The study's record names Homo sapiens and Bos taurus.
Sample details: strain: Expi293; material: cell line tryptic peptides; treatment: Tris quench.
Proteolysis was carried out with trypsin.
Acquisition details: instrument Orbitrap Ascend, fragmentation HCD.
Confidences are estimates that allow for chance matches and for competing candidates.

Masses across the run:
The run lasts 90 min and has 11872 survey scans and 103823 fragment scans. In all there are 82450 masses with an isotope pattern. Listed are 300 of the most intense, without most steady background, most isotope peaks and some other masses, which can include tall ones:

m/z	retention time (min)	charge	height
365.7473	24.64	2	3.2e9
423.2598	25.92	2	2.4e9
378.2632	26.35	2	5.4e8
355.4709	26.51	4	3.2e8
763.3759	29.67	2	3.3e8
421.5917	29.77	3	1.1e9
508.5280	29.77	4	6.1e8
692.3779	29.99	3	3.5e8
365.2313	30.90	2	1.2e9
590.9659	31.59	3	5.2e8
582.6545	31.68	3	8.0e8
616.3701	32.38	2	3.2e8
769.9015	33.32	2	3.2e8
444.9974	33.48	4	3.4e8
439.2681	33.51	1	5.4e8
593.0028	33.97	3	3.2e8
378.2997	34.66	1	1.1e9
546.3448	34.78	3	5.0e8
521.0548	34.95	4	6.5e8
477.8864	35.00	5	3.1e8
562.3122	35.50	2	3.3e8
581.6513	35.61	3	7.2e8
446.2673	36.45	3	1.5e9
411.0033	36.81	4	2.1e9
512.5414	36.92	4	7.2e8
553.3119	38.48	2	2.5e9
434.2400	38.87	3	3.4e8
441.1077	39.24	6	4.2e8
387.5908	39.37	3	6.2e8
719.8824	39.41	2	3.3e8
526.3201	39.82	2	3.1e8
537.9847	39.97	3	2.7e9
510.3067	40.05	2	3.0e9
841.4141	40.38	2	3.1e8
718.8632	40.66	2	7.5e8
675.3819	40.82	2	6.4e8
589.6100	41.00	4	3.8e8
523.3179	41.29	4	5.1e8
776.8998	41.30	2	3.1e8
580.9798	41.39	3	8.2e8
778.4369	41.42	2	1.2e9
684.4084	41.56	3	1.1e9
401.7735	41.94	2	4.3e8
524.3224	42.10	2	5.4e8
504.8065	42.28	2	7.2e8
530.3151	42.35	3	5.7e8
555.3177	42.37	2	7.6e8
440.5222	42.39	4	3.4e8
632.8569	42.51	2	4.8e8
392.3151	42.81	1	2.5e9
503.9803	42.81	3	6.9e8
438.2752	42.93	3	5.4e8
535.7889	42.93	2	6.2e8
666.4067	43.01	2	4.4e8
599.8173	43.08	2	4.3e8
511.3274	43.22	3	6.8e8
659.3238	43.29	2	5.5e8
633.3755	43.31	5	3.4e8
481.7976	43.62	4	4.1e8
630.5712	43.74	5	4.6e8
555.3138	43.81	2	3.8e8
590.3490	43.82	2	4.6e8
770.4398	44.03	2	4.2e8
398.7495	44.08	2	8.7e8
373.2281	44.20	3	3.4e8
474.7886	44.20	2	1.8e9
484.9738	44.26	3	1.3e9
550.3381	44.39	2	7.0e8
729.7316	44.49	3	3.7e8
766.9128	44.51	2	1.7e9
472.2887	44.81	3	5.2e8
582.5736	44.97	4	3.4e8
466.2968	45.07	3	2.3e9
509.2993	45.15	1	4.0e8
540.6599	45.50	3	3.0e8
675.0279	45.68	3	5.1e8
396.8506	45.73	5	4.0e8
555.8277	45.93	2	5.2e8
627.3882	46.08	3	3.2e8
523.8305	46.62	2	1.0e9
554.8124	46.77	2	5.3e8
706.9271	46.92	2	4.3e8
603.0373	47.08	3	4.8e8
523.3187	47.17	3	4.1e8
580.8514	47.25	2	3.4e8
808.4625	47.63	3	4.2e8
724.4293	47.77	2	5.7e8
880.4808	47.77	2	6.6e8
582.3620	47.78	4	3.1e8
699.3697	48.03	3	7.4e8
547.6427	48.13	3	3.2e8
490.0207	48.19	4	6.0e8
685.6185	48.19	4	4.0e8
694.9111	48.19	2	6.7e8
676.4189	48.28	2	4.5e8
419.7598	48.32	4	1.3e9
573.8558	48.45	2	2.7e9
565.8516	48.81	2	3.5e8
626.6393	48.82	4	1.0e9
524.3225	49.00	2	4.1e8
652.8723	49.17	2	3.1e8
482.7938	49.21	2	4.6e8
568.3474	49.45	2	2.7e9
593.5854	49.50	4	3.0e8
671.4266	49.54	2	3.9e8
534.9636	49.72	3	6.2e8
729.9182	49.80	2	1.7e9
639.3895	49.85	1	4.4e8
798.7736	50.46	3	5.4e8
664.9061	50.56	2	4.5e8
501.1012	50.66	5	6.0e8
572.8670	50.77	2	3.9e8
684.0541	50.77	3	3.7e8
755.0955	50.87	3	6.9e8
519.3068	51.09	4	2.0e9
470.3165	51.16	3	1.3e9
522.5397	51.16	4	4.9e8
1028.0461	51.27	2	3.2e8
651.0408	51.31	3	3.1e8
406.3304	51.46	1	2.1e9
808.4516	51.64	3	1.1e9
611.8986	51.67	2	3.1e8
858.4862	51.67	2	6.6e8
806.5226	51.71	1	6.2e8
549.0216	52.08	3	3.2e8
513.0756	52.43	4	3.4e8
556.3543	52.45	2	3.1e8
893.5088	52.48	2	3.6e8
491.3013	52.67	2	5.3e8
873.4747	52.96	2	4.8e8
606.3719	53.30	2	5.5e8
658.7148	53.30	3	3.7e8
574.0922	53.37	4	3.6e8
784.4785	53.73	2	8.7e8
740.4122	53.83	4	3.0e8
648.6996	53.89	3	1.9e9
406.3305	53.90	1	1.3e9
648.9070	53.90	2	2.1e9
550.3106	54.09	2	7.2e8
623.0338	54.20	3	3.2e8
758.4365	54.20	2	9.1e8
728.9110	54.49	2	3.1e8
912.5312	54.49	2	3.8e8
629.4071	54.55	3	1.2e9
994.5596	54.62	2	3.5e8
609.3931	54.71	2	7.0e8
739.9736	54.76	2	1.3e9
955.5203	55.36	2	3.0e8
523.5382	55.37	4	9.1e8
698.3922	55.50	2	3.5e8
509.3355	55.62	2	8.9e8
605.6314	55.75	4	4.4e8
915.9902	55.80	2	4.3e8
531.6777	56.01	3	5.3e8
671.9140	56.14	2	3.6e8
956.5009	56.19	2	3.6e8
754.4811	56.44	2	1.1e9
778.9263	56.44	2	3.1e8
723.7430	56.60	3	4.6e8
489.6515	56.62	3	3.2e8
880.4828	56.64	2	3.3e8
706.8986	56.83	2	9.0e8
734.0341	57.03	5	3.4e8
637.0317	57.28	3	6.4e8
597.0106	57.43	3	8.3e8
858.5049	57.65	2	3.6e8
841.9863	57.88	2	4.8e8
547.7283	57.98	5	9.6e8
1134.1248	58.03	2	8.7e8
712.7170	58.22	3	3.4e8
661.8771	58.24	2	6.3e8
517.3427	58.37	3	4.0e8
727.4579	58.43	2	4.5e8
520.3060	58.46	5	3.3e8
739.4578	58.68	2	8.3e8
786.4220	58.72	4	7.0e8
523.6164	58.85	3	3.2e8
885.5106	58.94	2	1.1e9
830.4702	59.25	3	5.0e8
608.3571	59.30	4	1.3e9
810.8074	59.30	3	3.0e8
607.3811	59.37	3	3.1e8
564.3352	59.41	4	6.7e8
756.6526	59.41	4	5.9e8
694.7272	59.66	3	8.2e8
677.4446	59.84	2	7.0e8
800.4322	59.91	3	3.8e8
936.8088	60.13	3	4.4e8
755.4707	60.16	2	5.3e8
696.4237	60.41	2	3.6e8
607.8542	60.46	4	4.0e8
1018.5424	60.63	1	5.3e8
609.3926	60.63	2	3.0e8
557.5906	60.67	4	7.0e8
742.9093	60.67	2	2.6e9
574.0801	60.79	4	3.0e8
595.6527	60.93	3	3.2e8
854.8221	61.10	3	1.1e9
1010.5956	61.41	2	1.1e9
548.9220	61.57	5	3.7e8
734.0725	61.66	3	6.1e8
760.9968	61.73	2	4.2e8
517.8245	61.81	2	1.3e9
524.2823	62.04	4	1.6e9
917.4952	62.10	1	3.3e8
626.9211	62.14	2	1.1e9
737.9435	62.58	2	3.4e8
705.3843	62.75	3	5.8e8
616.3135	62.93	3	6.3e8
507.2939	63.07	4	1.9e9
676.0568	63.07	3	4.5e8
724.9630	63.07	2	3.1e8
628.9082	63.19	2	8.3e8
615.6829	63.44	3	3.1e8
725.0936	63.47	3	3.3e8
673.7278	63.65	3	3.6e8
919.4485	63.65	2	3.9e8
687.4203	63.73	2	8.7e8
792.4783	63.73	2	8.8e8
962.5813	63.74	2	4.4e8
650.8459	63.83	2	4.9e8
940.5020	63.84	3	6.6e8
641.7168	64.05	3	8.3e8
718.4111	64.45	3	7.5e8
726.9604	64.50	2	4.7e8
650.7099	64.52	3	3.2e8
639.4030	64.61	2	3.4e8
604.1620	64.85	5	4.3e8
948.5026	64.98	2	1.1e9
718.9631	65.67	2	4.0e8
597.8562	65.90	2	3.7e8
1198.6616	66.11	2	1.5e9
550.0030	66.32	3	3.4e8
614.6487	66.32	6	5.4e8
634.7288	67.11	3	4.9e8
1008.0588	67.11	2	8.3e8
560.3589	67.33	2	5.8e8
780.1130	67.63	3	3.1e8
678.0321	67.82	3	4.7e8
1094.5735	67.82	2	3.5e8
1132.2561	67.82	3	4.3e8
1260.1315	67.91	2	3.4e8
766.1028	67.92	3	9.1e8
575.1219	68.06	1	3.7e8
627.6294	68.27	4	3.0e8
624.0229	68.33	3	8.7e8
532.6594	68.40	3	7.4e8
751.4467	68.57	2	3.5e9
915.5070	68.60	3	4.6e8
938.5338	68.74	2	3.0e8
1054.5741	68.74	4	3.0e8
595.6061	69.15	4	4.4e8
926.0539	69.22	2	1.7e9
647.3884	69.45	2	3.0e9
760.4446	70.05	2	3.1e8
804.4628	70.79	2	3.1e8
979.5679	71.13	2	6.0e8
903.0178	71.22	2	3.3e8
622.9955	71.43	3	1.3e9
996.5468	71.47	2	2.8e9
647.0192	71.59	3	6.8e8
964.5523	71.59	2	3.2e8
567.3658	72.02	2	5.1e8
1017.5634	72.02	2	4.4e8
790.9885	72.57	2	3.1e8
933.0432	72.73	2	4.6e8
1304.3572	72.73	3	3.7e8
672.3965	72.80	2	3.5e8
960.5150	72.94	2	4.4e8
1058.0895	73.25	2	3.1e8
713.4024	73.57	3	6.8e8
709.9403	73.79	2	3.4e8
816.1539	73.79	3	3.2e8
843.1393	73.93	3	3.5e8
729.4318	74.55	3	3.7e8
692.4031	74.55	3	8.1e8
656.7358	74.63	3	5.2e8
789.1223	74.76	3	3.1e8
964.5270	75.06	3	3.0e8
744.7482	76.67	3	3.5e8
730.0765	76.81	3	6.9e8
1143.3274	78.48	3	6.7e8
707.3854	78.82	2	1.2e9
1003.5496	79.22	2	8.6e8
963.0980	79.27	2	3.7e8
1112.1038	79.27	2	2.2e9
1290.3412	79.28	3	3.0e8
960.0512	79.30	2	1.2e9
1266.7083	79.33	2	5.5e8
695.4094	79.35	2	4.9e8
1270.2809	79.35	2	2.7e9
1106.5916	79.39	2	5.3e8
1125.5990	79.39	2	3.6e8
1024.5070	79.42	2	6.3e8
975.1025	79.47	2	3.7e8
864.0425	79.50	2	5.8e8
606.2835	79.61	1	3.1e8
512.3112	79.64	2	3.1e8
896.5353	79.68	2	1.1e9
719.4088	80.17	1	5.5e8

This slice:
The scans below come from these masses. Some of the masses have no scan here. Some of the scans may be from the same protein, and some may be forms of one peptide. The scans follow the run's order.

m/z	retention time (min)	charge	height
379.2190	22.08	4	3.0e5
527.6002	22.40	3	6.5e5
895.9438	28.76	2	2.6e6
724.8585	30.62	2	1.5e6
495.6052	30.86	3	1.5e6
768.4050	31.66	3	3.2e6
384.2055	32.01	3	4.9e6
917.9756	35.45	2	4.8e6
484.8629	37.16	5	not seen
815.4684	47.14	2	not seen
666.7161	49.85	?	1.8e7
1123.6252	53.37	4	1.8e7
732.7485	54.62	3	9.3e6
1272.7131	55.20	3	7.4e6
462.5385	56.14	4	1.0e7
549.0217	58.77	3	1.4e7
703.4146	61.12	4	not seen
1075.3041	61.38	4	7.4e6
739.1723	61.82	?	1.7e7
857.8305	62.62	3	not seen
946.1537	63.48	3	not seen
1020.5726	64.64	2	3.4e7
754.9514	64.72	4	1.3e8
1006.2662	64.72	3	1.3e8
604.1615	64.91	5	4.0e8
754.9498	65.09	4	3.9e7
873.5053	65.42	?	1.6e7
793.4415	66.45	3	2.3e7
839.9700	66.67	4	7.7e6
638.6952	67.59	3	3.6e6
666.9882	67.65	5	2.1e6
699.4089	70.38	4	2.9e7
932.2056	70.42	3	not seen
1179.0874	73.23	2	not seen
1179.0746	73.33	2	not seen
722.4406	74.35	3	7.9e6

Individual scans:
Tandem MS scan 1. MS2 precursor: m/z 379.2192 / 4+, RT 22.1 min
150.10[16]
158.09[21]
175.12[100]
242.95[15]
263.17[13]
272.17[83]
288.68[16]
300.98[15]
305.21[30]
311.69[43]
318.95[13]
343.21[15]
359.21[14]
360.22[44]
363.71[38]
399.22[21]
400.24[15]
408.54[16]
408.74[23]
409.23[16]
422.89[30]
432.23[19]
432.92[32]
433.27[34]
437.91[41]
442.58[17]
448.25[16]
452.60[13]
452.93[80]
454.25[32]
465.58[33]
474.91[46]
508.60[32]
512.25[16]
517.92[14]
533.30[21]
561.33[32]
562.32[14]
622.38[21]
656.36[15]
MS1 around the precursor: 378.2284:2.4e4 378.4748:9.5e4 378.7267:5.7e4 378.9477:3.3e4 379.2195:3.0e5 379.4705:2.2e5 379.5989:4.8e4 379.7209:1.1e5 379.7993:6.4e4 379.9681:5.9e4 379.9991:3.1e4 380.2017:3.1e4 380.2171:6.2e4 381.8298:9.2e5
Fragment ions:
175.12  y1 +R
263.17  y4 2+ +PPR
622.38  y5 +P
311.69  y5 2+
360.22  y6 2+ +P
408.74  y7 2+ +P
433.27  b1 +(+304.21)-Q
561.33  b2 +Q
158.09  y1-NH3
305.21  intact tag
Sequence: (+304.21)-QQHPPPPPRR [99%]
From: Ataxin-7 (ATXN7, O15265)

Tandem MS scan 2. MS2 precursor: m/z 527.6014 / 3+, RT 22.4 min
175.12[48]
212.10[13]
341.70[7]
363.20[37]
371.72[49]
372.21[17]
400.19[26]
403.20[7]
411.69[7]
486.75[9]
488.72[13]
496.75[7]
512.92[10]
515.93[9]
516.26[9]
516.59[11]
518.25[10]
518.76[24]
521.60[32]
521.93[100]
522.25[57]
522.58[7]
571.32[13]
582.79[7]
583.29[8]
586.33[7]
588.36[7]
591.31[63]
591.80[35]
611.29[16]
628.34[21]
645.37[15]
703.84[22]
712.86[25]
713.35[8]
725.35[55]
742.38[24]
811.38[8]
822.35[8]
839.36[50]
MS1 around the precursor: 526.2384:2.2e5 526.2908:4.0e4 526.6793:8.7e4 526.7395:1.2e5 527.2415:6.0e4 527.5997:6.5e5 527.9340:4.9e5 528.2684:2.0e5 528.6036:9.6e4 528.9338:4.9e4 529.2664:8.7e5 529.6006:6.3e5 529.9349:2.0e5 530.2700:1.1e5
Fragment ions:
175.12  y1 +R
588.36  y5
645.37  y6 +G
371.72  y7 2+ +P
591.31  y11 2+
400.19  b3 +(+42.01)-SNR
611.29  b5 +PN
839.36  b7 +NN
703.84  b13 2+
571.32  y5-NH3
628.34  y6-NH3
363.20  y7-NH3 2+
582.79  y11-NH3 2+
822.35  b7-NH3
488.72  b9-NH3 2+
583.29  a5
521.60  precursor-H2O 3+
521.93  precursor-NH3 3+
212.10  int PN
Sequence: (+42.01)-SNRPNNNPGGSLRR [90%]
From: E3 ubiquitin-protein ligase TRIP12 (TRIP12, Q14669)

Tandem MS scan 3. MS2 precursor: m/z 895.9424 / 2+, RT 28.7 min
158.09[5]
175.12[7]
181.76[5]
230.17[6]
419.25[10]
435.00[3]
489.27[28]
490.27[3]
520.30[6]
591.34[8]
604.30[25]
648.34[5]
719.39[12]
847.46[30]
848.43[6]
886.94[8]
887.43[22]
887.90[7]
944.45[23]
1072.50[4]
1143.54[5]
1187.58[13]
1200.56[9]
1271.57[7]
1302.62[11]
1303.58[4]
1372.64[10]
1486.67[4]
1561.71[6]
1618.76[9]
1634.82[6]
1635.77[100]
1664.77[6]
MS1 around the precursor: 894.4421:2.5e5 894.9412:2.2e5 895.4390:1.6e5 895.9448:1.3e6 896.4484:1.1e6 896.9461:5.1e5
Fragment ions:
175.12  y1 +R
489.27  y5
604.30  y6 +D
944.45  y9 +PQD
1072.50  y10 +Q
1143.54  y11 +A
1200.56  y12 +G
1271.57  y13 +A
1372.64  y14 +T
419.25  b1 +(+304.21)-N
520.30  b2 +T
591.34  b3 +A
719.39  b5 +GA
847.46  b6 +Q
1187.58  b9 +PQD
1302.62  b10 +D
158.09  y1-NH3
886.94  precursor-H2O 2+
887.43  precursor-NH3 2+
Sequence: (+304.21)-NTAGAQPQDDSIGGR [99%]
From: E3 ubiquitin-protein ligase TRIP12 (TRIP12, Q14669)

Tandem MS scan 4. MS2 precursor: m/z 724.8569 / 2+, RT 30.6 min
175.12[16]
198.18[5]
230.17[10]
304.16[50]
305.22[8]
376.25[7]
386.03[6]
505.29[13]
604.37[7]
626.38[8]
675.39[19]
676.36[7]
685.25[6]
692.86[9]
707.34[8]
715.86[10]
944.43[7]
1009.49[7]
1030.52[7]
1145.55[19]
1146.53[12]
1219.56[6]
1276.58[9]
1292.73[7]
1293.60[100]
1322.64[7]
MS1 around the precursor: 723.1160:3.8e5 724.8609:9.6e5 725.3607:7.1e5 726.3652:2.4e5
Fragment ions:
175.12  y1 +R
304.16  y2 +E
944.43  y8
376.25  b1 +(+304.21)-A
505.29  b2 +E
604.37  b3 +V
675.39  b4 +A
1030.52  b7 +PEE
1145.55  b8 +D
715.86  precursor-H2O 2+
Sequence: (+304.21)-AEVAPEEDER [99%]
From: Cyclic AMP-dependent transcription factor ATF-3 (ATF3, P18847)

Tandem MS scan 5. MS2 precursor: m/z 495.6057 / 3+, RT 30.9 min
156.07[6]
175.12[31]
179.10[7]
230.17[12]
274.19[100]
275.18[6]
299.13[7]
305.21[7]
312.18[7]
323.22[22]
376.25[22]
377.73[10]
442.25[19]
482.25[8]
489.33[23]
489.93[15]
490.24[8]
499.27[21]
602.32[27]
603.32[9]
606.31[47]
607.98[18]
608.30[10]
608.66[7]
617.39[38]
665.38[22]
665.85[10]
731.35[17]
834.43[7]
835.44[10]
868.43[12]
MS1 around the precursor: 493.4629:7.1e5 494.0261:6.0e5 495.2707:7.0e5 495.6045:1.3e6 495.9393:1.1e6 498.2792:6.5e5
Fragment ions:
175.12  y1 +R
274.19  y2 +V
602.32  y5 +NVD
731.35  y6 +E
868.43  y7 +H
376.25  b1 +(+304.21)-A
489.33  b2 +I
617.39  b3 +Q
377.73  b4 2+ +H
442.25  b5 2+ +E
499.27  b6 2+ +N
606.31  b8 2+ +VD
490.24  y8-NH3 2+
489.93  precursor-NH3 3+
305.21  intact tag
Sequence: (+304.21)-AIQHENVDVR [99%]
From: Serine/threonine-protein kinase ATR (ATR, Q13535)

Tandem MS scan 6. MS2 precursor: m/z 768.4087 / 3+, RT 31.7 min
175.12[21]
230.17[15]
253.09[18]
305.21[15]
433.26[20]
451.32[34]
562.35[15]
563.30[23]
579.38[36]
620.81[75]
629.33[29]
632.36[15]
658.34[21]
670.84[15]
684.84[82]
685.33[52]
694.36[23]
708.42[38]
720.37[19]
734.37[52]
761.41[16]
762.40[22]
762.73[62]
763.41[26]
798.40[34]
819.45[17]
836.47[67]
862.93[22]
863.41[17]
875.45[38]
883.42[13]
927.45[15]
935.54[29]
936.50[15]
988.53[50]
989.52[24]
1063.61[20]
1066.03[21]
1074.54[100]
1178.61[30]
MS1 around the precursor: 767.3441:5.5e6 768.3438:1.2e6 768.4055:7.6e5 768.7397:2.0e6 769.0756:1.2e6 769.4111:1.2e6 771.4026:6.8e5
Fragment ions:
451.32  y1 +K(+304.21)
579.38  y2 +Q
708.42  y3 +E
836.47  y4 +Q
935.54  y5 +V
1063.61  y6 +Q
1178.61  y7 +D
658.34  y8 2+ +H
433.26  b1 +(+304.21)-Q
632.36  b3 +AQ
761.41  b4 +E
875.45  b5 +N
988.53  b6 +L
563.30  b7 2+ +H
620.81  b8 2+ +D
684.84  b9 2+ +Q
734.37  b10 2+ +V
798.40  b11 2+ +Q
862.93  b12 2+ +E
562.35  y2-NH3
819.45  y4-NH3
763.41  y10-NH3 2+
927.45  y13-NH3 2+
762.40  precursor-H2O 3+
762.73  precursor-NH3 3+
253.09  int HD
305.21  intact tag
Sequence: (+304.21)-QAQENLHDQVQEQK(+304.21) [99%]
From: Early endosome antigen 1 (EEA1, Q15075)

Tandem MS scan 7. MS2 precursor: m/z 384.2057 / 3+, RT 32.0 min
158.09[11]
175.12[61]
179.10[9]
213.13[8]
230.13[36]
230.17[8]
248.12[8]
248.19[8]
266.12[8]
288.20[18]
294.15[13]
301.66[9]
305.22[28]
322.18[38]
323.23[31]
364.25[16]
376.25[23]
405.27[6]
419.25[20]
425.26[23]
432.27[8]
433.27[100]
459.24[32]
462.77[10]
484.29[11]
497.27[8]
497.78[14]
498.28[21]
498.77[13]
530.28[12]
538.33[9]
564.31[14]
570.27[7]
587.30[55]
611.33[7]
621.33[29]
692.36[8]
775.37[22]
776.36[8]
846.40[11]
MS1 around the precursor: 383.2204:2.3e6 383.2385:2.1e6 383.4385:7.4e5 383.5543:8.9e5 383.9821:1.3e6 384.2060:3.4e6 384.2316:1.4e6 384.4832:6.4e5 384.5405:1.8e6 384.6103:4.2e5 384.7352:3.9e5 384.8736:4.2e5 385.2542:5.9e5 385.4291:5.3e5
Fragment ions:
175.12  y1 +R
322.18  y2 +F
459.24  y3 +H
230.13  y3 2+
530.28  y4 +A
587.30  y5 +G
294.15  y5 2+
775.37  y7 +GM
376.25  b1 +(+304.21)-A
433.27  b2 +G
564.31  b3 +M
621.33  b4 +G
692.36  b5 +A
158.09  y1-NH3
570.27  y5-NH3
405.27  a2
266.12  int GAH
Sequence: (+304.21)-AGMGAHFR [99%]
From: rRNA methyltransferase 3, mitochondrial (MRM3, Q9HC36)

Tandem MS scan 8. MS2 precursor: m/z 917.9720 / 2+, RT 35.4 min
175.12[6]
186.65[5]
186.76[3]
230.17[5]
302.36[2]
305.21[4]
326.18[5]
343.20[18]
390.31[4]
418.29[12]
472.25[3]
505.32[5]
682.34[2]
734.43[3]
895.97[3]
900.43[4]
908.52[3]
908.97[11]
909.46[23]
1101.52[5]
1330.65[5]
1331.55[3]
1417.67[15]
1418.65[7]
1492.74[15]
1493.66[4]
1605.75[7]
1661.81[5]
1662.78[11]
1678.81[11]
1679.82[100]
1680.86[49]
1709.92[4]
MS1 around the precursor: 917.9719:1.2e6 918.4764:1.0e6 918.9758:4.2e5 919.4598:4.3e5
Fragment ions:
175.12  y1 +R
343.20  y3 +PA
472.25  y4 +E
900.43  y8
1101.52  y10 +SN
1330.65  y12 +TQ
1417.67  y13 +S
418.29  b1 +(+304.21)-L
505.32  b2 +S
734.43  b4 +TQ
1492.74  b11
326.18  y3-NH3
682.34  y6-NH3
390.31  a1
908.97  precursor-H2O 2+
909.46  precursor-NH3 2+
Sequence: (+304.21)-LSTQSNSNNIEPAR [90%]
From: E3 ubiquitin-protein ligase TRIP12 (TRIP12, Q14669)

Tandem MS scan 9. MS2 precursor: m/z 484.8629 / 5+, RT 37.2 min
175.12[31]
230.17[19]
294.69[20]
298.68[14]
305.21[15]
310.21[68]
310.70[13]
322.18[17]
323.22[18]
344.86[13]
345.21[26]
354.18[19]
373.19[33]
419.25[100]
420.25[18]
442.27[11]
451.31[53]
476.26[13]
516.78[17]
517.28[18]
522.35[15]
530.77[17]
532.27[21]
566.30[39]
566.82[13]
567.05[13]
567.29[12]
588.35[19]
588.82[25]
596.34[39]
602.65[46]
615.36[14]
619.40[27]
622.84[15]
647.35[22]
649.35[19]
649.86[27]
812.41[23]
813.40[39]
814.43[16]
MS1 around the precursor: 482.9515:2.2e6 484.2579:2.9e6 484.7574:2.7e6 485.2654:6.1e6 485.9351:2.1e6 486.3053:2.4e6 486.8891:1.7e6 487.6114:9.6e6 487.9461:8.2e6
Fragment ions:
451.31  y1 +K(+304.21)
294.69  y2 2+ +H
532.27  y6 2+
588.82  y7 2+ +L
602.65  y13 3+
419.25  b1 +(+304.21)-N
530.77  b7 2+
354.18  b7 3+
566.30  b8 2+ +A
622.84  b9 2+ +L
322.18  int HAL
373.19  int LMQ
305.21  intact tag
Sequence: (+304.21)-NPVHNGHALLMQDTHK(+304.21) [99%]
From: Bifunctional 3'-phosphoadenosine 5'-phosphosulfate synthase 1 (PAPSS1, O43252)

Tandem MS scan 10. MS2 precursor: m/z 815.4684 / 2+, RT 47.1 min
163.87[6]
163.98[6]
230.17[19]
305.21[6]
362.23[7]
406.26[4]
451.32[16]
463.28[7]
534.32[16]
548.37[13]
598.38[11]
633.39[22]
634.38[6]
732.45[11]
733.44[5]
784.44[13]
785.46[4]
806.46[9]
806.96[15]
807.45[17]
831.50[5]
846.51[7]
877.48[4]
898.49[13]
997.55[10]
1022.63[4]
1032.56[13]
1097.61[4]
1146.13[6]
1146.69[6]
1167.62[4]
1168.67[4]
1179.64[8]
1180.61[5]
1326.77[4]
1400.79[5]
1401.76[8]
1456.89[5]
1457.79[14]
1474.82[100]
Fragment ions:
451.32  y1 +K(+304.21)
598.38  y2 +F
784.44  y4 +GE
898.49  y5 +N
997.55  y6 +V
362.23  b1 +(+304.21)-G
463.28  b2 +T
534.32  b3 +A
633.39  b4 +V
732.45  b5 +V
1032.56  b8 +NGE
806.46  precursor-H2O 2+
806.96  precursor-NH3 2+
305.21  intact tag
Sequence: (+304.21)-GTAVVNGEFK(+304.21) [99%]
From: Thioredoxin-dependent peroxide reductase, mitochondrial (PRDX3, P30048)

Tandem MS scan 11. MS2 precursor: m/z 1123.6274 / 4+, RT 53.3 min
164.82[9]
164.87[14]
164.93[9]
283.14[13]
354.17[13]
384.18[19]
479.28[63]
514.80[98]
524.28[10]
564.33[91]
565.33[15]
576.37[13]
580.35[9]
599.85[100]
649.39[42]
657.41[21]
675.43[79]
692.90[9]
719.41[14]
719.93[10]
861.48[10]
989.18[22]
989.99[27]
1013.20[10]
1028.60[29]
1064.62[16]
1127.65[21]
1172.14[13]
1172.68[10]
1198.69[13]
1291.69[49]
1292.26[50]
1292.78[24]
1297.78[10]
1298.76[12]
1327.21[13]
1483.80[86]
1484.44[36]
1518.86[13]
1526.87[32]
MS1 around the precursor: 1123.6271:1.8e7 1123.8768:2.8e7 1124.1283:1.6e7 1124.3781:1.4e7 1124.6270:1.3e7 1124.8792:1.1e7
Fragment ions:
580.35  y2 +EK(+304.21)
564.33  y4 2+ +K(+304.21)D
1064.62  y11 2+
1172.14  y14 2+ +GSA
861.48  y17 3+ +PAA
1518.86  y23 2+
576.37  b3 +(+304.21)-LAS
675.43  b4 +V
1028.60  b9
1127.65  b10 +V
1198.69  b11 +A
1297.78  b12 +V
1526.87  b15 +SAA
657.41  b4-H2O
283.14  int PAGG
354.17  int PAGGA
384.18  int PGSAA
Sequence: (+304.21)-LASVPAGGAVAVSAAPGSAAPAAGSAPAAAEEK(+304.21)K(+304.21)DEK(+304.21) [90%]
From: Large ribosomal subunit protein P2 (RPLP2, P05387)

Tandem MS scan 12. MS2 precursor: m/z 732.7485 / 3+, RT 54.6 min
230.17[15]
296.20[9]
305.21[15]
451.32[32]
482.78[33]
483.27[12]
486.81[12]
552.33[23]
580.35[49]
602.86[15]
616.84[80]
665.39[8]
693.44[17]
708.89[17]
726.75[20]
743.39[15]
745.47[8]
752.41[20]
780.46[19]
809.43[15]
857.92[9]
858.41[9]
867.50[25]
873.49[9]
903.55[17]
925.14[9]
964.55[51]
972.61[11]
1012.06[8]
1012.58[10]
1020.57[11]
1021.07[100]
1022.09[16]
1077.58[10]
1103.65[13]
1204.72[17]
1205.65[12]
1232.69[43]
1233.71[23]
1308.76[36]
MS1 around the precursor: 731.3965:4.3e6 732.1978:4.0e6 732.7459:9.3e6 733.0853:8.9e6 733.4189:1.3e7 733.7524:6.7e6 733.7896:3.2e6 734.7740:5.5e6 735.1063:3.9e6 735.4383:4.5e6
Fragment ions:
451.32  y1 +K(+304.21)
580.35  y2 +E
693.44  y3 +I
780.46  y4 +S
867.50  y5 +S
964.55  y6 +P
482.78  y6 2+
972.61  b6
486.81  b6 2+
1103.65  b7 +M
552.33  b7 2+
1232.69  b8 +E
616.84  b8 2+
708.89  b10 2+ +PS
752.41  b11 2+ +S
743.39  b11-H2O 2+
726.75  precursor-H2O 3+
305.21  intact tag
Sequence: (+304.21)-RITSPLMEPSSIEK(+304.21) [99%]
From: Proteasome subunit alpha type-5 (PSMA5, P28066)

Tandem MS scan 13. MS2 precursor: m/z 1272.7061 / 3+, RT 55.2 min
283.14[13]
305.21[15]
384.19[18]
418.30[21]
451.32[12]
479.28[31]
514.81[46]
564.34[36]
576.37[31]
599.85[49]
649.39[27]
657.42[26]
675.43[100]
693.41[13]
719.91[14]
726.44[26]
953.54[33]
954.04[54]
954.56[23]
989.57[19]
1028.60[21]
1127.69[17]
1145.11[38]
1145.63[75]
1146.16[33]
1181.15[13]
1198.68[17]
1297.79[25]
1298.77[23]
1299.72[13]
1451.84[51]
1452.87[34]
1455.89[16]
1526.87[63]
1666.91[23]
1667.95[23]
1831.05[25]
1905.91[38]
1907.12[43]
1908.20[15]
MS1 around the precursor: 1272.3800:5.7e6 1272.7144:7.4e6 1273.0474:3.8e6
Fragment ions:
451.32  y1 +K(+304.21)
1451.84  y8
726.44  y8 2+
953.54  y14 2+
1145.11  y19 2+
418.30  b1 +(+304.21)-L
576.37  b3 +AS
675.43  b4 +V
1028.60  b9
1127.69  b10 +V
1297.79  b12 +AV
1526.87  b15 +SAA
657.42  b4-H2O
283.14  int PAGG
384.19  int PGSAA
305.21  intact tag
954.04  y14 2+ isotope
Sequence: (+304.21)-LASVPAGGAVAVSAAPGSAAPAAGSAPAAAEEK(+304.21)K(+304.21) isolated at M+1 [90%]
From: Large ribosomal subunit protein P2 (RPLP2, P05387)

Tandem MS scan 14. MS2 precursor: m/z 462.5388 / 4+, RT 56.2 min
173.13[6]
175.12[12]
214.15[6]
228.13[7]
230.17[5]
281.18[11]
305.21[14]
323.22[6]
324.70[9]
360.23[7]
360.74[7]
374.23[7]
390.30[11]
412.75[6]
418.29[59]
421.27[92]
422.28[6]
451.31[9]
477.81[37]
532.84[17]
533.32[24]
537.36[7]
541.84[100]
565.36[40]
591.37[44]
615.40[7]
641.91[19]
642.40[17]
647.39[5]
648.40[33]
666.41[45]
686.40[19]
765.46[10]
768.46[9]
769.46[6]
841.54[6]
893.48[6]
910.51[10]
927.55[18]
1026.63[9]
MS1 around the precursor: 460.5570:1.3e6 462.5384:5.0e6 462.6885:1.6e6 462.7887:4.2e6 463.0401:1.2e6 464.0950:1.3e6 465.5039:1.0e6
Fragment ions:
175.12  y1 +R
421.27  y4 2+ +PHK(+304.21)
281.18  y4 3+
477.81  y5 2+ +I
541.84  y6 2+ +Q
591.37  y7 2+ +V
418.29  b1 +(+304.21)-L
565.36  b2 +F
666.41  b3 +T
412.75  y4-NH3 2+
533.32  y6-NH3 2+
648.40  b3-H2O
390.30  a1
228.13  int VQ
305.21  intact tag
Sequence: (+304.21)-LFTVQIPHK(+304.21)R [99%]
From: Guanine nucleotide-exchange factor SEC12 (PREB, Q9HCU5)

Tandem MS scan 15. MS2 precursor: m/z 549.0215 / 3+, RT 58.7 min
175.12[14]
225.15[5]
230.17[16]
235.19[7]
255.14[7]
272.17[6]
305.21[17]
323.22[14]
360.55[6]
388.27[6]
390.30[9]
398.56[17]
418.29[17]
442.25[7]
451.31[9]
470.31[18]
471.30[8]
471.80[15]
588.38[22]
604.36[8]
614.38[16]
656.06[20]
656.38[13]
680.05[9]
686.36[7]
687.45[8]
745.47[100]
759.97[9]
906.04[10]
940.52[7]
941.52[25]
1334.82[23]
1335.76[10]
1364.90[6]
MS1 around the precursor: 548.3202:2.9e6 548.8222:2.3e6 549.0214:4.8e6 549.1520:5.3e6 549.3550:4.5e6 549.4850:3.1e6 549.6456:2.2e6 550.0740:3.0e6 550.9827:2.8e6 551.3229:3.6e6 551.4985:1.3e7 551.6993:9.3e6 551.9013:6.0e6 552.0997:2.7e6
Fragment ions:
175.12  y1 +R
272.17  y2 +P
470.31  y4 +VV
614.38  y8 2+
418.29  b1 +(+304.21)-I
588.38  b5 2+
687.45  b7 2+ +VV
255.14  y2-NH3
390.30  a1
305.21  intact tag
Sequence: (+304.21)-IPLK(+304.21)DVVPR [99%]
From: Tyrosine-protein kinase CSK (CSK, P41240)

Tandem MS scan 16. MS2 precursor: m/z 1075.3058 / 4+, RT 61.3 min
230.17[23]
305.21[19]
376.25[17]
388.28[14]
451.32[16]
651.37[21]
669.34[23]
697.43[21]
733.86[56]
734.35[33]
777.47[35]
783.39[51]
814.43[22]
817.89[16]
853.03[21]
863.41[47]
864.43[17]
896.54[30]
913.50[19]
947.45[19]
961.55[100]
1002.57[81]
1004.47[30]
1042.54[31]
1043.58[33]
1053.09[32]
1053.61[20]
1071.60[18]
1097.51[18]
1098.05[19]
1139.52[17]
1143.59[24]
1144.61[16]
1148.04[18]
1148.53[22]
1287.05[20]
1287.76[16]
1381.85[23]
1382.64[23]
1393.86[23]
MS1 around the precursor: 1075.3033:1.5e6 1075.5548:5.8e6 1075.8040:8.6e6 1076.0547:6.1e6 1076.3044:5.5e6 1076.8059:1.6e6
Fragment ions:
451.32  y1 +K(+304.21)
777.47  y5
961.55  y7 +PS
1393.86  y8 +K(+304.21)
697.43  y8 2+
853.03  y11 2+ +PTI
896.54  y12 2+ +S
1002.57  y14 2+ +PD
1053.09  y15 2+ +T
376.25  b1 +(+304.21)-A
651.37  b3 +FQ
814.43  b4 +Y
913.50  b5 +V
1042.54  b6 +E
1143.59  b7 +T
669.34  b9 2+ +HG
733.86  b10 2+ +E
783.39  b11 2+ +V
863.41  b12 2+ +C(+57.02)
947.45  b14 2+ +PA
1004.47  b15 2+ +N
1097.51  b16 2+ +W
1148.04  b17 2+ +T
1139.52  b17-NH3 2+
305.21  intact tag
Sequence: (+304.21)-AFQYVETHGEVC(+57.02)PANWTPDSPTIK(+304.21)PSPAASK(+304.21) [99%]
From: Thioredoxin-dependent peroxide reductase, mitochondrial (PRDX3, P30048)

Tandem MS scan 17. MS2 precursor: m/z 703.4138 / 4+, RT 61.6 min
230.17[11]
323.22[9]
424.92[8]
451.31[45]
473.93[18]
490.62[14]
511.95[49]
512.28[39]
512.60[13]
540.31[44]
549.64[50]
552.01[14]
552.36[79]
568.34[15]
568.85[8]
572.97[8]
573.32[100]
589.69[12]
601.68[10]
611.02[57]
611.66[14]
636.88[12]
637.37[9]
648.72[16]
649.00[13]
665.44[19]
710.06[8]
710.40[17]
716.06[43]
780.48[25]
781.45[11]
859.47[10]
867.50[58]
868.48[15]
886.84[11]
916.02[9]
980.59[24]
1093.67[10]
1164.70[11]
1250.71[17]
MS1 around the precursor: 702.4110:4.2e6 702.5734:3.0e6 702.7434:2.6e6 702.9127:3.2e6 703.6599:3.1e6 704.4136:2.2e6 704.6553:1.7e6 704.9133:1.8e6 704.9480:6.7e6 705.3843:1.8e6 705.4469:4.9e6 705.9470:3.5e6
Fragment ions:
451.31  y1 +K(+304.21)
552.36  y2 +T
665.44  y3 +L
780.48  y4 +D
867.50  y5 +S
980.59  y6 +L
1093.67  y7 +L
1164.70  y8 +A
568.34  b6 2+
636.88  b7 2+ +H
424.92  b7 3+
710.40  b8 2+ +M(+15.99)
473.93  b8 3+
511.95  b9 3+ +N
549.64  b10 3+ +I
859.47  b11 2+ +A
573.32  b11 3+
916.02  b12 2+ +L
611.02  b12 3+
716.06  b15 3+ +LSD
Sequence: (+304.21)-K(+304.21)NGGLGHM(+15.99)NIALLSDLTK(+304.21) [90%]
From: Thioredoxin-dependent peroxide reductase, mitochondrial (PRDX3, P30048)

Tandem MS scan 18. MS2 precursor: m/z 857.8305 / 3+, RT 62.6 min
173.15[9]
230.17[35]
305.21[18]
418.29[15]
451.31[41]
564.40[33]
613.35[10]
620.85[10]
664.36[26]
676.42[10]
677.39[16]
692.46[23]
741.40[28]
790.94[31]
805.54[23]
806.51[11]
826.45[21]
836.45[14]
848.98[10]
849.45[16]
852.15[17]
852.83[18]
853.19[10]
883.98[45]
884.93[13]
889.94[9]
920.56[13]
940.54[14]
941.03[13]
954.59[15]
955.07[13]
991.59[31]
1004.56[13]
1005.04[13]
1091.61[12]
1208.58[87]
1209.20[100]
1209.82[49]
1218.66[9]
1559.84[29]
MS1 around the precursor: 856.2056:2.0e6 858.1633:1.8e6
Fragment ions:
451.31  y1 +K(+304.21)
564.40  y2 +L
692.46  y3 +Q
805.54  y4 +L
920.56  y5 +D
991.59  y6 +A
954.59  y11 2+
418.29  b1 +(+304.21)-L
664.36  b3 +MD
613.35  b5 2+ +K(+304.21)E
677.39  b6 2+ +Q
741.40  b7 2+ +Q
790.94  b8 2+ +V
826.45  b9 2+ +A
883.98  b10 2+ +D
940.54  b11 2+ +L
1004.56  b12 2+ +Q
852.15  precursor-NH3 3+
305.21  intact tag
Sequence: (+304.21)-LMDK(+304.21)EQQVADLQLK(+304.21) [99%]
From: Early endosome antigen 1 (EEA1, Q15075)

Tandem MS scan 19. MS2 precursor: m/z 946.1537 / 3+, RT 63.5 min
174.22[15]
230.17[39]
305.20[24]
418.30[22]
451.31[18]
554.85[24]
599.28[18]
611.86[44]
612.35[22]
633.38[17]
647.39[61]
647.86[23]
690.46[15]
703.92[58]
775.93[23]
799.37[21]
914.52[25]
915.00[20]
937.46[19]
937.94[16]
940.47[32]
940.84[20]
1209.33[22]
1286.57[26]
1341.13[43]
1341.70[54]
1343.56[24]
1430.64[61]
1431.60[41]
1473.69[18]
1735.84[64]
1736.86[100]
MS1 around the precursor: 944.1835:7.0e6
Fragment ions:
799.37  y6
1286.57  y10
1430.64  y12 +SG
554.85  b4 2+
611.86  b5 2+ +N
647.39  b6 2+ +A
703.92  b7 2+ +I
940.47  precursor-NH3 3+
Sequence: (+304.21)-K(+304.21)EELNAISGPNEFAEFYNR [90%]
From: Splicing factor 3A subunit 3 (SF3A3, Q12874)

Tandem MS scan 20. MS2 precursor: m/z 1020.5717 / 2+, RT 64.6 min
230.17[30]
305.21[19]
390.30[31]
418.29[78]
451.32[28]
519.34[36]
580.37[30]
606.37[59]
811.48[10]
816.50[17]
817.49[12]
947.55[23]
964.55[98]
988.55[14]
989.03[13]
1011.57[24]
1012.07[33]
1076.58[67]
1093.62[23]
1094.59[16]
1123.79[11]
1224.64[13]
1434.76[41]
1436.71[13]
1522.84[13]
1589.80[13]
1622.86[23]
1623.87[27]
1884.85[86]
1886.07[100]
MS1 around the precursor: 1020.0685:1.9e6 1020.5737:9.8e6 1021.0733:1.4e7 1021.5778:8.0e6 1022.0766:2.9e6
Compared with scan 12, the neutral mass is about 156.09 Da lighter. Shared peaks include that scan's y1, y2 and y6. Moved by the same mass: that scan's b6 to 816.50 (b5 here), b7 to 947.55 (b6 here), b8 to 1076.58 (b7 here).
Fragment ions:
451.32  y1 +K(+304.21)
580.37  y2 +E
964.55  y6
1093.62  y7 +E
1224.64  y8 +M
1434.76  y10 +PL
1622.86  y12 +TS
418.29  b1 +(+304.21)-I
519.34  b2 +T
606.37  b3 +S
816.50  b5 +PL
947.55  b6 +M
1076.58  b7 +E
390.30  a1
1011.57  precursor-H2O 2+
1012.07  precursor-NH3 2+
305.21  intact tag
1623.87  y12 isotope
Sequence: (+304.21)-ITSPLMEPSSIEK(+304.21) [99%]
From: Proteasome subunit alpha type-5 (PSMA5, P28066)

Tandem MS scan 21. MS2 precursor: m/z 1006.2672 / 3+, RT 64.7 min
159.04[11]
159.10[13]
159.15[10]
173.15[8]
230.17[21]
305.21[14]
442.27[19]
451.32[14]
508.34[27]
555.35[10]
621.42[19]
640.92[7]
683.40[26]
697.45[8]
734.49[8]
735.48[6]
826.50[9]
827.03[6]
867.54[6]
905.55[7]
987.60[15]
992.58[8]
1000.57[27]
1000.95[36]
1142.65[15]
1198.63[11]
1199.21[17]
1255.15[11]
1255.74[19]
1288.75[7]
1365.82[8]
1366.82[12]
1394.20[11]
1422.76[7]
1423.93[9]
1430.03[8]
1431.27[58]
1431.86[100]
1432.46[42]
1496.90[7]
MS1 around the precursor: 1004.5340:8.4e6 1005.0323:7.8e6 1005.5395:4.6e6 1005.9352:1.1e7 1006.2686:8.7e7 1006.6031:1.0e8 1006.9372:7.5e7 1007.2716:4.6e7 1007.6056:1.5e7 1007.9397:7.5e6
Fragment ions:
451.32  y1 +K(+304.21)
508.34  y2 +G
621.42  y3 +L
734.49  y4 +L
640.92  y6 2+ +NK(+304.21)
826.50  y9 2+ +EEL
442.27  b1 +(+304.21)-H
555.35  b2 +L
867.54  b5 +QLA
683.40  b9 2+
1000.57  precursor-NH3 3+
305.21  intact tag
Sequence: (+304.21)-HLQLAIRNDEELNK(+304.21)LLGK(+304.21) [90%]
From: Histone H2A type 1-D (H2AC7, P20671) (or a close relative)

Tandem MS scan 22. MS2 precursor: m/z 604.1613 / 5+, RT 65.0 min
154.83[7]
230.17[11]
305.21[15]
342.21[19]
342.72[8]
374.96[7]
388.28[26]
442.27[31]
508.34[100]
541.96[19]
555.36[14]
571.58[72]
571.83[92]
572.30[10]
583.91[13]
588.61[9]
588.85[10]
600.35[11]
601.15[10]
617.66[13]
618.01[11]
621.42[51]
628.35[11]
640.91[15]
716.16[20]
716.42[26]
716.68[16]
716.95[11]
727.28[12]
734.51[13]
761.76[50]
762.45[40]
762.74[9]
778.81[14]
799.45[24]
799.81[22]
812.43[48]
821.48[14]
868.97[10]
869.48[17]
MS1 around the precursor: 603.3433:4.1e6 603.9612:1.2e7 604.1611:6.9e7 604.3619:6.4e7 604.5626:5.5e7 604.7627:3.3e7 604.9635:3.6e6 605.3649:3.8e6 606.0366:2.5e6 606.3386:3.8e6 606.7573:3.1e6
The same neutral mass as scan 21, in a different charge state and at about the same time. Shared peaks include scan 21's b1, b2, y2, y3, y4 and y6 2+.
Fragment ions:
508.34  y2 +GK(+304.21)
621.42  y3 +L
734.51  y4 +L
583.91  y5 2+ +K(+304.21)
640.91  y6 2+ +N
778.81  y15 3+
821.48  y16 3+ +Q
442.27  b1 +(+304.21)-H
555.36  b2 +L
342.21  b3 2+ +Q
812.43  b11 2+
541.96  b11 3+
868.97  b12 2+ +L
617.66  b13 3+ +N
761.76  b14 3+ +K(+304.21)
799.45  b15 3+ +L
305.21  intact tag
869.48  b12 2+ isotope
Sequence: (+304.21)-HLQLAIRNDEELNK(+304.21)LLGK(+304.21) [99%]
From: Histone H2A type 1-D (H2AC7, P20671) (or a close relative)

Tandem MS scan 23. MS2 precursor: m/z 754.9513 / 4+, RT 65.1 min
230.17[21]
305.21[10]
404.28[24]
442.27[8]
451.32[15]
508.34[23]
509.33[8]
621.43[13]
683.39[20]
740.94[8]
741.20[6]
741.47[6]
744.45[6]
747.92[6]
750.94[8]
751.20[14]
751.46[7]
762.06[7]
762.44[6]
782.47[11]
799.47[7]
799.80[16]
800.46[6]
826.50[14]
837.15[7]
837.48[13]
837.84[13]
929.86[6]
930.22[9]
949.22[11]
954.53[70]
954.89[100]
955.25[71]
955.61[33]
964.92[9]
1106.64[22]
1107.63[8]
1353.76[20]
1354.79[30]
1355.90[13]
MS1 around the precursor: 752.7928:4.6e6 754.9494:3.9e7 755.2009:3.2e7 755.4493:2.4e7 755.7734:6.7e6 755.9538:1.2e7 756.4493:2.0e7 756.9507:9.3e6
The same neutral mass as scan 21, in a different charge state and at about the same time. Recurring here: that scan's b1, b9 2+, y1, y2, y3 and y9 2+.
Fragment ions:
451.32  y1 +K(+304.21)
508.34  y2 +G
621.43  y3 +L
826.50  y9 2+
442.27  b1 +(+304.21)-H
683.39  b9 2+
747.92  b10 2+ +E
799.47  b15 3+
837.15  b16 3+ +L
305.21  intact tag
799.80  b15 3+ isotope
837.48  b16 3+ isotope
Sequence: (+304.21)-HLQLAIRNDEELNK(+304.21)LLGK(+304.21) [90%]
From: Histone H2A type 1-D (H2AC7, P20671) (or a close relative)

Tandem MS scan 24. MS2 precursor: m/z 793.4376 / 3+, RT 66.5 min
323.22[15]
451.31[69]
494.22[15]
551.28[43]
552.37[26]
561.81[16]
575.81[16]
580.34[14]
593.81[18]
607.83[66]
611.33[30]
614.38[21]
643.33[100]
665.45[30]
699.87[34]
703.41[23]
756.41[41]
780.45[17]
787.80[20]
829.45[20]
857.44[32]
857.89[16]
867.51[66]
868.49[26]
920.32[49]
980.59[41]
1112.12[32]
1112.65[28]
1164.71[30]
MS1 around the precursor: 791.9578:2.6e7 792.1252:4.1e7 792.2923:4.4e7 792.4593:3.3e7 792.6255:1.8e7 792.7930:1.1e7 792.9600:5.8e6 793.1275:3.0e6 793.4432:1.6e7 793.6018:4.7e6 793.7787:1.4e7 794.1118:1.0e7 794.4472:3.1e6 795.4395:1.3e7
Compared with scan 17, the neutral mass is about 432.34 Da lighter. Shared peaks include that scan's y1, y2, y3, y5, y6 and y8.
Fragment ions:
451.31  y1 +K(+304.21)
552.37  y2 +T
665.45  y3 +L
867.51  y5 +SD
980.59  y6 +L
1164.71  y8 +AL
703.41  b5
551.28  b8 2+ +HM(+15.99)N
607.83  b9 2+ +I
643.33  b10 2+ +A
699.87  b11 2+ +L
756.41  b12 2+ +L
857.44  b14 2+ +SD
Sequence: (+304.21)-NGGLGHM(+15.99)NIALLSDLTK(+304.21) [99%]
From: Thioredoxin-dependent peroxide reductase, mitochondrial (PRDX3, P30048)

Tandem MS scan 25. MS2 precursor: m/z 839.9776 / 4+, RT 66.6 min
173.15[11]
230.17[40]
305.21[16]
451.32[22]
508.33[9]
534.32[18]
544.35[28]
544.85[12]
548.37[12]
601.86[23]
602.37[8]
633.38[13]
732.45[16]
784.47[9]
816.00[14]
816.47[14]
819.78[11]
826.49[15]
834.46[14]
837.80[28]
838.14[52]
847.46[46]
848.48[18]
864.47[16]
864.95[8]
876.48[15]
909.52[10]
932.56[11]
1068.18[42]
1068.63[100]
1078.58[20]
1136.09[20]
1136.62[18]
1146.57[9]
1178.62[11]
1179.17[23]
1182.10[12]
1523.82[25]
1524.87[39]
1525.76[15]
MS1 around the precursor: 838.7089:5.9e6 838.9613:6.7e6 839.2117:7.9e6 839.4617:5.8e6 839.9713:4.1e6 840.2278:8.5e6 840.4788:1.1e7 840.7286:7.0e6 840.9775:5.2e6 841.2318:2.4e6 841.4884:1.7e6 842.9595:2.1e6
Relative to scan 10, the neutral mass is about 1726.96 Da heavier. The peaks in common include that scan's b3, b4, b5 and y1.
Fragment ions:
451.32  y1 +K(+304.21)
508.33  y2 +G
544.35  y4 2+ +FK(+304.21)
601.86  y5 2+ +D
837.80  y14 3+
534.32  b3 +(+304.21)-GTA
633.38  b4 +V
732.45  b5 +V
864.47  y10-H2O 2+
305.21  intact tag
838.14  y14 3+ isotope
Sequence: (+304.21)-GTAVVNGEFK(+304.21)DLSLDDFK(+304.21)GK(+304.21) [90%]
From: Thioredoxin-dependent peroxide reductase, mitochondrial (PRDX3, P30048)

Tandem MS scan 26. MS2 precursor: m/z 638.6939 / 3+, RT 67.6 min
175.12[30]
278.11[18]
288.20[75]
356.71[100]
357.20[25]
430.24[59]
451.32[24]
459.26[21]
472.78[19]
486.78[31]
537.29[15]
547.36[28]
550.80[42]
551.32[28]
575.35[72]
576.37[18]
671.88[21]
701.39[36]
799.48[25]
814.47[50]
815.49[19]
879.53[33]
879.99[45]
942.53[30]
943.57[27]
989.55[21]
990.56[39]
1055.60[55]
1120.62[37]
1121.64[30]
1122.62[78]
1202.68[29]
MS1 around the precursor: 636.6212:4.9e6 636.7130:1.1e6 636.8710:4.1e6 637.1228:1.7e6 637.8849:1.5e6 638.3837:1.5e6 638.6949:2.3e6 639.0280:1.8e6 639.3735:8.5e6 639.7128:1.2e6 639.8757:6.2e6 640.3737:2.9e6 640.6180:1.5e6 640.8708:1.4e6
Fragment ions:
175.12  y1 +R
459.26  y4 +ING
701.39  y6 +EL
814.47  y7 +L
942.53  y8 +Q
1055.60  y9 +L
1202.68  y10 +F
575.35  b3 +(+304.21)-NGV
356.71  b4 2+ +H
430.24  b5 2+ +F
486.78  b6 2+ +L
550.80  b7 2+ +Q
671.88  b9 2+ +LE
547.36  a3
Sequence: (+304.21)-NGVHFLQLELINGR [99%]
From: Guanine nucleotide-exchange factor SEC12 (PREB, Q9HCU5)

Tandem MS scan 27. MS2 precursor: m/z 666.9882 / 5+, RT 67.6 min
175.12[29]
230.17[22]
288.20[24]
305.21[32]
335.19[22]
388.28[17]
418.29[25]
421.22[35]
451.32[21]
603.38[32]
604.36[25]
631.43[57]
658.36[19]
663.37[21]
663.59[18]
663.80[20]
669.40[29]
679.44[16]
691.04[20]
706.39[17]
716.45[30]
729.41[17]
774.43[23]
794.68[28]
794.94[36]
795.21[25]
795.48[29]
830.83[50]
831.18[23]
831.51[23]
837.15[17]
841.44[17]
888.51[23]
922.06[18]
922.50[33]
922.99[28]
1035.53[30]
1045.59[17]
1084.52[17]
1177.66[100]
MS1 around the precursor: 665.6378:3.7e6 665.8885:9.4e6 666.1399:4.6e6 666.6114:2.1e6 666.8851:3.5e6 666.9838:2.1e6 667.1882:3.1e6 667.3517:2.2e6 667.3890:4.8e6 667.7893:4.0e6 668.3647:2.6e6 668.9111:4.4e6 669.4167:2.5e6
Fragment ions:
175.12  y1 +R
288.20  y2 +I
669.40  y5 +HMI
335.19  y5 2+
841.44  y7 +GD
421.22  y7 2+
1084.52  y9 +QD
658.36  y14 3+
1035.53  y15 2+ +P
418.29  b1 +(+304.21)-I
603.38  b3 +AN
716.45  b4 +L
631.43  b6 2+ +LK(+304.21)
830.83  b14 3+
663.59  precursor-NH3 5+
774.43  int PDK(+304.21)E
305.21  intact tag
Sequence: (+304.21)-IANLLK(+304.21)PDK(+304.21)EIVQDGDHMIIR [99%]
From: Retinol-binding protein 1 (RBP1, P09455)

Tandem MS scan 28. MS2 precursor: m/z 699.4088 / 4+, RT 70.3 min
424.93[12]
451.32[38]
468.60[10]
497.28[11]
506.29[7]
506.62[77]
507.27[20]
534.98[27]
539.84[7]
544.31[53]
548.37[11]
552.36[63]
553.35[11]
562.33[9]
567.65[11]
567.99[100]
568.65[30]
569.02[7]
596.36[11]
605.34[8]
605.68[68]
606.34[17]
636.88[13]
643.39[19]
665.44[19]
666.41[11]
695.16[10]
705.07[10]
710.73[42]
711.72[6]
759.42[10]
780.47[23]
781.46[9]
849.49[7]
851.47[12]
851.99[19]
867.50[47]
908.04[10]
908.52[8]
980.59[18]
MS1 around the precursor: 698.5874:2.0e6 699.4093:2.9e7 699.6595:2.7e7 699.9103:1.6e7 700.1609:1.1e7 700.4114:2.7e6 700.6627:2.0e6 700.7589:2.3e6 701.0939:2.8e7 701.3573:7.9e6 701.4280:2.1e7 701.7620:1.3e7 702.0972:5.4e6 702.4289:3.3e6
Compared with scan 17, the neutral mass is about 16.02 Da lighter. The peaks in common include scan 17's b7 2+, b7 3+, y1, y2, y3, y4, y5 and y6. Moved by the same mass, divided by the ion's charge: that scan's b8 3+ to 468.60, b9 3+ to 506.62, b10 3+ to 544.31, b11 2+ to 851.47, b11 3+ to 567.99.
Fragment ions:
451.32  y1 +K(+304.21)
552.36  y2 +T
665.44  y3 +L
780.47  y4 +D
867.50  y5 +S
980.59  y6 +L
539.84  b5 2+
636.88  b7 2+ +GH
424.93  b7 3+
468.60  b8 3+ +M
759.42  b9 2+ +N
506.62  b9 3+
544.31  b10 3+ +I
851.47  b11 2+ +A
567.99  b11 3+
605.68  b12 3+ +L
643.39  b13 3+ +L
710.73  b15 3+ +SD
849.49  y5-H2O
695.16  precursor-NH3 4+
Sequence: (+304.21)-K(+304.21)NGGLGHMNIALLSDLTK(+304.21) [99%]
From: Thioredoxin-dependent peroxide reductase, mitochondrial (PRDX3, P30048)

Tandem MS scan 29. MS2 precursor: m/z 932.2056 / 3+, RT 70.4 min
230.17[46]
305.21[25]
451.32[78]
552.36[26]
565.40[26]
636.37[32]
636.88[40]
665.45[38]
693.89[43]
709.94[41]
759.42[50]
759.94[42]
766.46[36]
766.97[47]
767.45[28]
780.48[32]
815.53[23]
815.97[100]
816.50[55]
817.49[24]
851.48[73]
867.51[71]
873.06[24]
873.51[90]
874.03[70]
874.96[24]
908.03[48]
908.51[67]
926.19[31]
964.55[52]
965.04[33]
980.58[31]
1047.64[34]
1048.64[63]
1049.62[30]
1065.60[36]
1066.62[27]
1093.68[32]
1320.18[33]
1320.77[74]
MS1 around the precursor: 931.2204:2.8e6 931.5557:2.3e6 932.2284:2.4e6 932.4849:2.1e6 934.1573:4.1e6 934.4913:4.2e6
Same neutral mass as scan 28, in a different charge state and at about the same time. The peaks in common include that scan's b9 2+, b11 2+, y1, y2, y3, y4, y5 and y6.
Fragment ions:
451.32  y1 +K(+304.21)
552.36  y2 +T
665.45  y3 +L
780.48  y4 +D
867.51  y5 +S
980.58  y6 +L
1093.68  y7 +L
636.88  b7 2+
759.42  b9 2+ +MN
815.97  b10 2+ +I
851.48  b11 2+ +A
908.03  b12 2+ +L
964.55  b13 2+ +L
1065.60  b15 2+ +SD
693.89  b8-NH3 2+
305.21  intact tag
Sequence: (+304.21)-K(+304.21)NGGLGHMNIALLSDLTK(+304.21) [99%]
From: Thioredoxin-dependent peroxide reductase, mitochondrial (PRDX3, P30048)

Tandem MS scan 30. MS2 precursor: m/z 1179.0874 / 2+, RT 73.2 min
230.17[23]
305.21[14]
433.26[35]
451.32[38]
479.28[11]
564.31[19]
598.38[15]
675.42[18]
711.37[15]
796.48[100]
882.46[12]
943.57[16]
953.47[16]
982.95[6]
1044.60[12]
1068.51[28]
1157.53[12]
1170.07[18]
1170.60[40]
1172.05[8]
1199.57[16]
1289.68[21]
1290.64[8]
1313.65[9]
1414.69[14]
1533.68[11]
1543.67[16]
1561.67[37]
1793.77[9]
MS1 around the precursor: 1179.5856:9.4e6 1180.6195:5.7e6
Fragment ions:
451.32  y1 +K(+304.21)
598.38  y2 +F
796.48  y4 +PT
943.57  y5 +F
1044.60  y6 +T
1289.68  y8 +MN
433.26  b1 +(+304.21)-Q
564.31  b2 +M
711.37  b3 +F
953.47  b6 +GNA
1068.51  b7 +D
1199.57  b8 +M
1561.67  b11 +NTF
1543.67  b11-H2O
1170.07  precursor-H2O 2+
1170.60  precursor-NH3 2+
Sequence: (+304.21)-QMFGNADMNTFPTFK(+304.21) [99%]
From: ATP synthase peripheral stalk subunit F6, mitochondrial (ATP5PF, P18859)

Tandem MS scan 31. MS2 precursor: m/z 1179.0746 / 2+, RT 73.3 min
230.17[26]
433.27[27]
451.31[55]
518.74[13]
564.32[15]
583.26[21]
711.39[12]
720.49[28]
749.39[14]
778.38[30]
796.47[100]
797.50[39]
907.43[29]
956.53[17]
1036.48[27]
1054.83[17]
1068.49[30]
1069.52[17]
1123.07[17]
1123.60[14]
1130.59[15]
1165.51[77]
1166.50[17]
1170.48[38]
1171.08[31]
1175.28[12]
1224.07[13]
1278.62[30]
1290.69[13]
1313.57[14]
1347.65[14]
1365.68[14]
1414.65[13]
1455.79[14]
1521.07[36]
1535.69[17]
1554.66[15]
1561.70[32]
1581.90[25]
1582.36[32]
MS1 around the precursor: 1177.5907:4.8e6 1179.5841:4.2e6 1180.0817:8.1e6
The same precursor as scan 30 and at about the same time. Shared peaks include scan 30's b1, b2, b3, b11 and y1.
Fragment ions:
451.31  y1 +K(+304.21)
433.27  b1 +(+304.21)-Q
564.32  b2 +M
711.39  b3 +F
1414.65  b10
1561.70  b11 +F
Sequence: (+304.21)-QMFGNADMNTFPTFK(+304.21) [90%]
From: ATP synthase peripheral stalk subunit F6, mitochondrial (ATP5PF, P18859)

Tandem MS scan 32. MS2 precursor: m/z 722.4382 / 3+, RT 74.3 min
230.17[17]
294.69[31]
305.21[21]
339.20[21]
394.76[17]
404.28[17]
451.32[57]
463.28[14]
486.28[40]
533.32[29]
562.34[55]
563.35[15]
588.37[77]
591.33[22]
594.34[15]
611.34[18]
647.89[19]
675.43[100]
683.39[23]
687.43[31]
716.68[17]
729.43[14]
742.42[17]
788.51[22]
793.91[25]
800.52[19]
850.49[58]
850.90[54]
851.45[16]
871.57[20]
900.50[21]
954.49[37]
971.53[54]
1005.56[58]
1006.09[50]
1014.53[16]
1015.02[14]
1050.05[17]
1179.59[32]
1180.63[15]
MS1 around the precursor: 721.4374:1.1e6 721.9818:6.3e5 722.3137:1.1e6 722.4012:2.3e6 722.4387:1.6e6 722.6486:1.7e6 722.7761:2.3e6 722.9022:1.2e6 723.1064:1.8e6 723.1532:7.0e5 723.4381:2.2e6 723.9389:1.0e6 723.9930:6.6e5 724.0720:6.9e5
Fragment ions:
451.32  y1 +K(+304.21)
588.37  y2 +H
294.69  y2 2+
687.43  y3 +V
800.52  y4 +L
871.57  y5 +A
404.28  b1 +(+304.21)-V
533.32  b2 +E
729.43  b4 +PV
900.50  b6 +GN
971.53  b7 +A
305.21  intact tag
Sequence: (+304.21)-VEPVGNAPLLALVHK(+304.21) [99%]
From: E3 ubiquitin-protein ligase TRIP12 (TRIP12, Q14669)

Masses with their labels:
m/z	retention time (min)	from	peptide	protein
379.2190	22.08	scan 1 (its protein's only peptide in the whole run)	(+304.21)-QQHPPPPPRR	ATXN7 (rests on one peptide)
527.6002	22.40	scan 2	(+42.01)-SNRPNNNPGGSLRR	TRIP12
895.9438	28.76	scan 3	(+304.21)-NTAGAQPQDDSIGGR	TRIP12
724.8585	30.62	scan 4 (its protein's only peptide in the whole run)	(+304.21)-AEVAPEEDER	ATF3 (rests on one peptide)
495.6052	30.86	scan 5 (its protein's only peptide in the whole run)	(+304.21)-AIQHENVDVR	ATR (rests on one peptide)
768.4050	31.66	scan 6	(+304.21)-QAQENLHDQVQEQK(+304.21)	EEA1
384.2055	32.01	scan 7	(+304.21)-AGMGAHFR	MRM3
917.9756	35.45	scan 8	(+304.21)-LSTQSNSNNIEPAR	TRIP12
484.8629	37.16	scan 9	(+304.21)-NPVHNGHALLMQDTHK(+304.21)	PAPSS1
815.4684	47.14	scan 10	(+304.21)-GTAVVNGEFK(+304.21)	PRDX3
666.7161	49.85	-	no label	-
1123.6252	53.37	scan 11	(+304.21)-LASVPAGGAVAVSAAPGSAAPAAGSAPAAAEEK(+304.21)K(+304.21)DEK(+304.21)	RPLP2
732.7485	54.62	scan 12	(+304.21)-RITSPLMEPSSIEK(+304.21)	PSMA5
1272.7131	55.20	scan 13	(+304.21)-LASVPAGGAVAVSAAPGSAAPAAGSAPAAAEEK(+304.21)K(+304.21) isolated at M+1	RPLP2
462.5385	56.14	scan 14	(+304.21)-LFTVQIPHK(+304.21)R	PREB
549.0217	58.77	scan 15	(+304.21)-IPLK(+304.21)DVVPR	CSK
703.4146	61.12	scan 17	(+304.21)-K(+304.21)NGGLGHM(+15.99)NIALLSDLTK(+304.21)	PRDX3
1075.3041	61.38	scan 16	(+304.21)-AFQYVETHGEVC(+57.02)PANWTPDSPTIK(+304.21)PSPAASK(+304.21)	PRDX3
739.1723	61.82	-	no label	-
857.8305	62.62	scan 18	(+304.21)-LMDK(+304.21)EQQVADLQLK(+304.21)	EEA1
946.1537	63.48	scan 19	(+304.21)-K(+304.21)EELNAISGPNEFAEFYNR	SF3A3
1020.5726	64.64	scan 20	(+304.21)-ITSPLMEPSSIEK(+304.21)	PSMA5
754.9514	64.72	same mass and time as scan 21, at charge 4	(+304.21)-HLQLAIRNDEELNK(+304.21)LLGK(+304.21)	H2AC7 (or a close relative)
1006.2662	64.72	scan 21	(+304.21)-HLQLAIRNDEELNK(+304.21)LLGK(+304.21)	H2AC7 (or a close relative)
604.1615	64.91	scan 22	(+304.21)-HLQLAIRNDEELNK(+304.21)LLGK(+304.21)	H2AC7 (or a close relative)
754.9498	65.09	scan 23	(+304.21)-HLQLAIRNDEELNK(+304.21)LLGK(+304.21)	H2AC7 (or a close relative)
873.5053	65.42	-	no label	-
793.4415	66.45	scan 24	(+304.21)-NGGLGHM(+15.99)NIALLSDLTK(+304.21)	PRDX3
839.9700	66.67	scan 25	(+304.21)-GTAVVNGEFK(+304.21)DLSLDDFK(+304.21)GK(+304.21)	PRDX3
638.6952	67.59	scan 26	(+304.21)-NGVHFLQLELINGR	PREB
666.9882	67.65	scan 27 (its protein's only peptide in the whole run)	(+304.21)-IANLLK(+304.21)PDK(+304.21)EIVQDGDHMIIR	RBP1 (rests on one peptide)
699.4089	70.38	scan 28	(+304.21)-K(+304.21)NGGLGHMNIALLSDLTK(+304.21)	PRDX3
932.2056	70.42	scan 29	(+304.21)-K(+304.21)NGGLGHMNIALLSDLTK(+304.21)	PRDX3
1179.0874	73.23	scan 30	(+304.21)-QMFGNADMNTFPTFK(+304.21)	ATP5PF
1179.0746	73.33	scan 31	(+304.21)-QMFGNADMNTFPTFK(+304.21)	ATP5PF
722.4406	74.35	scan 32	(+304.21)-VEPVGNAPLLALVHK(+304.21)	TRIP12

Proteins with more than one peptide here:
- Scans 2, 3, 8 and 32: 4 peptides of E3 ubiquitin-protein ligase TRIP12 (TRIP12, Q14669). These scans cover residues 2-15, 19-33, 1053-1066 and 1207-1221 of its 1992 residues.
- Scans 6 and 18: 2 peptides of Early endosome antigen 1 (EEA1, Q15075). These scans cover residues 448-461 and 593-606 of its 1411 residues.
- Scans 10, 16, 17, 24, 25, 28 and 29: 5 peptides of Thioredoxin-dependent peroxide reductase, mitochondrial (PRDX3, P30048). These scans cover residues 74-93, 149-166 and 218-248 of its 256 residues.
- Scans 11 and 13: 2 peptides of Large ribosomal subunit protein P2 (RPLP2, P05387). These scans cover residues 62-98 of its 115 residues.
- Scans 12 and 20: 2 peptides of Proteasome subunit alpha type-5 (PSMA5, P28066). These scans cover residues 53-66 of its 241 residues.
- Scans 14 and 26: 2 peptides of Guanine nucleotide-exchange factor SEC12 (PREB, Q9HCU5). These scans cover residues 43-56 and 264-273 of its 417 residues.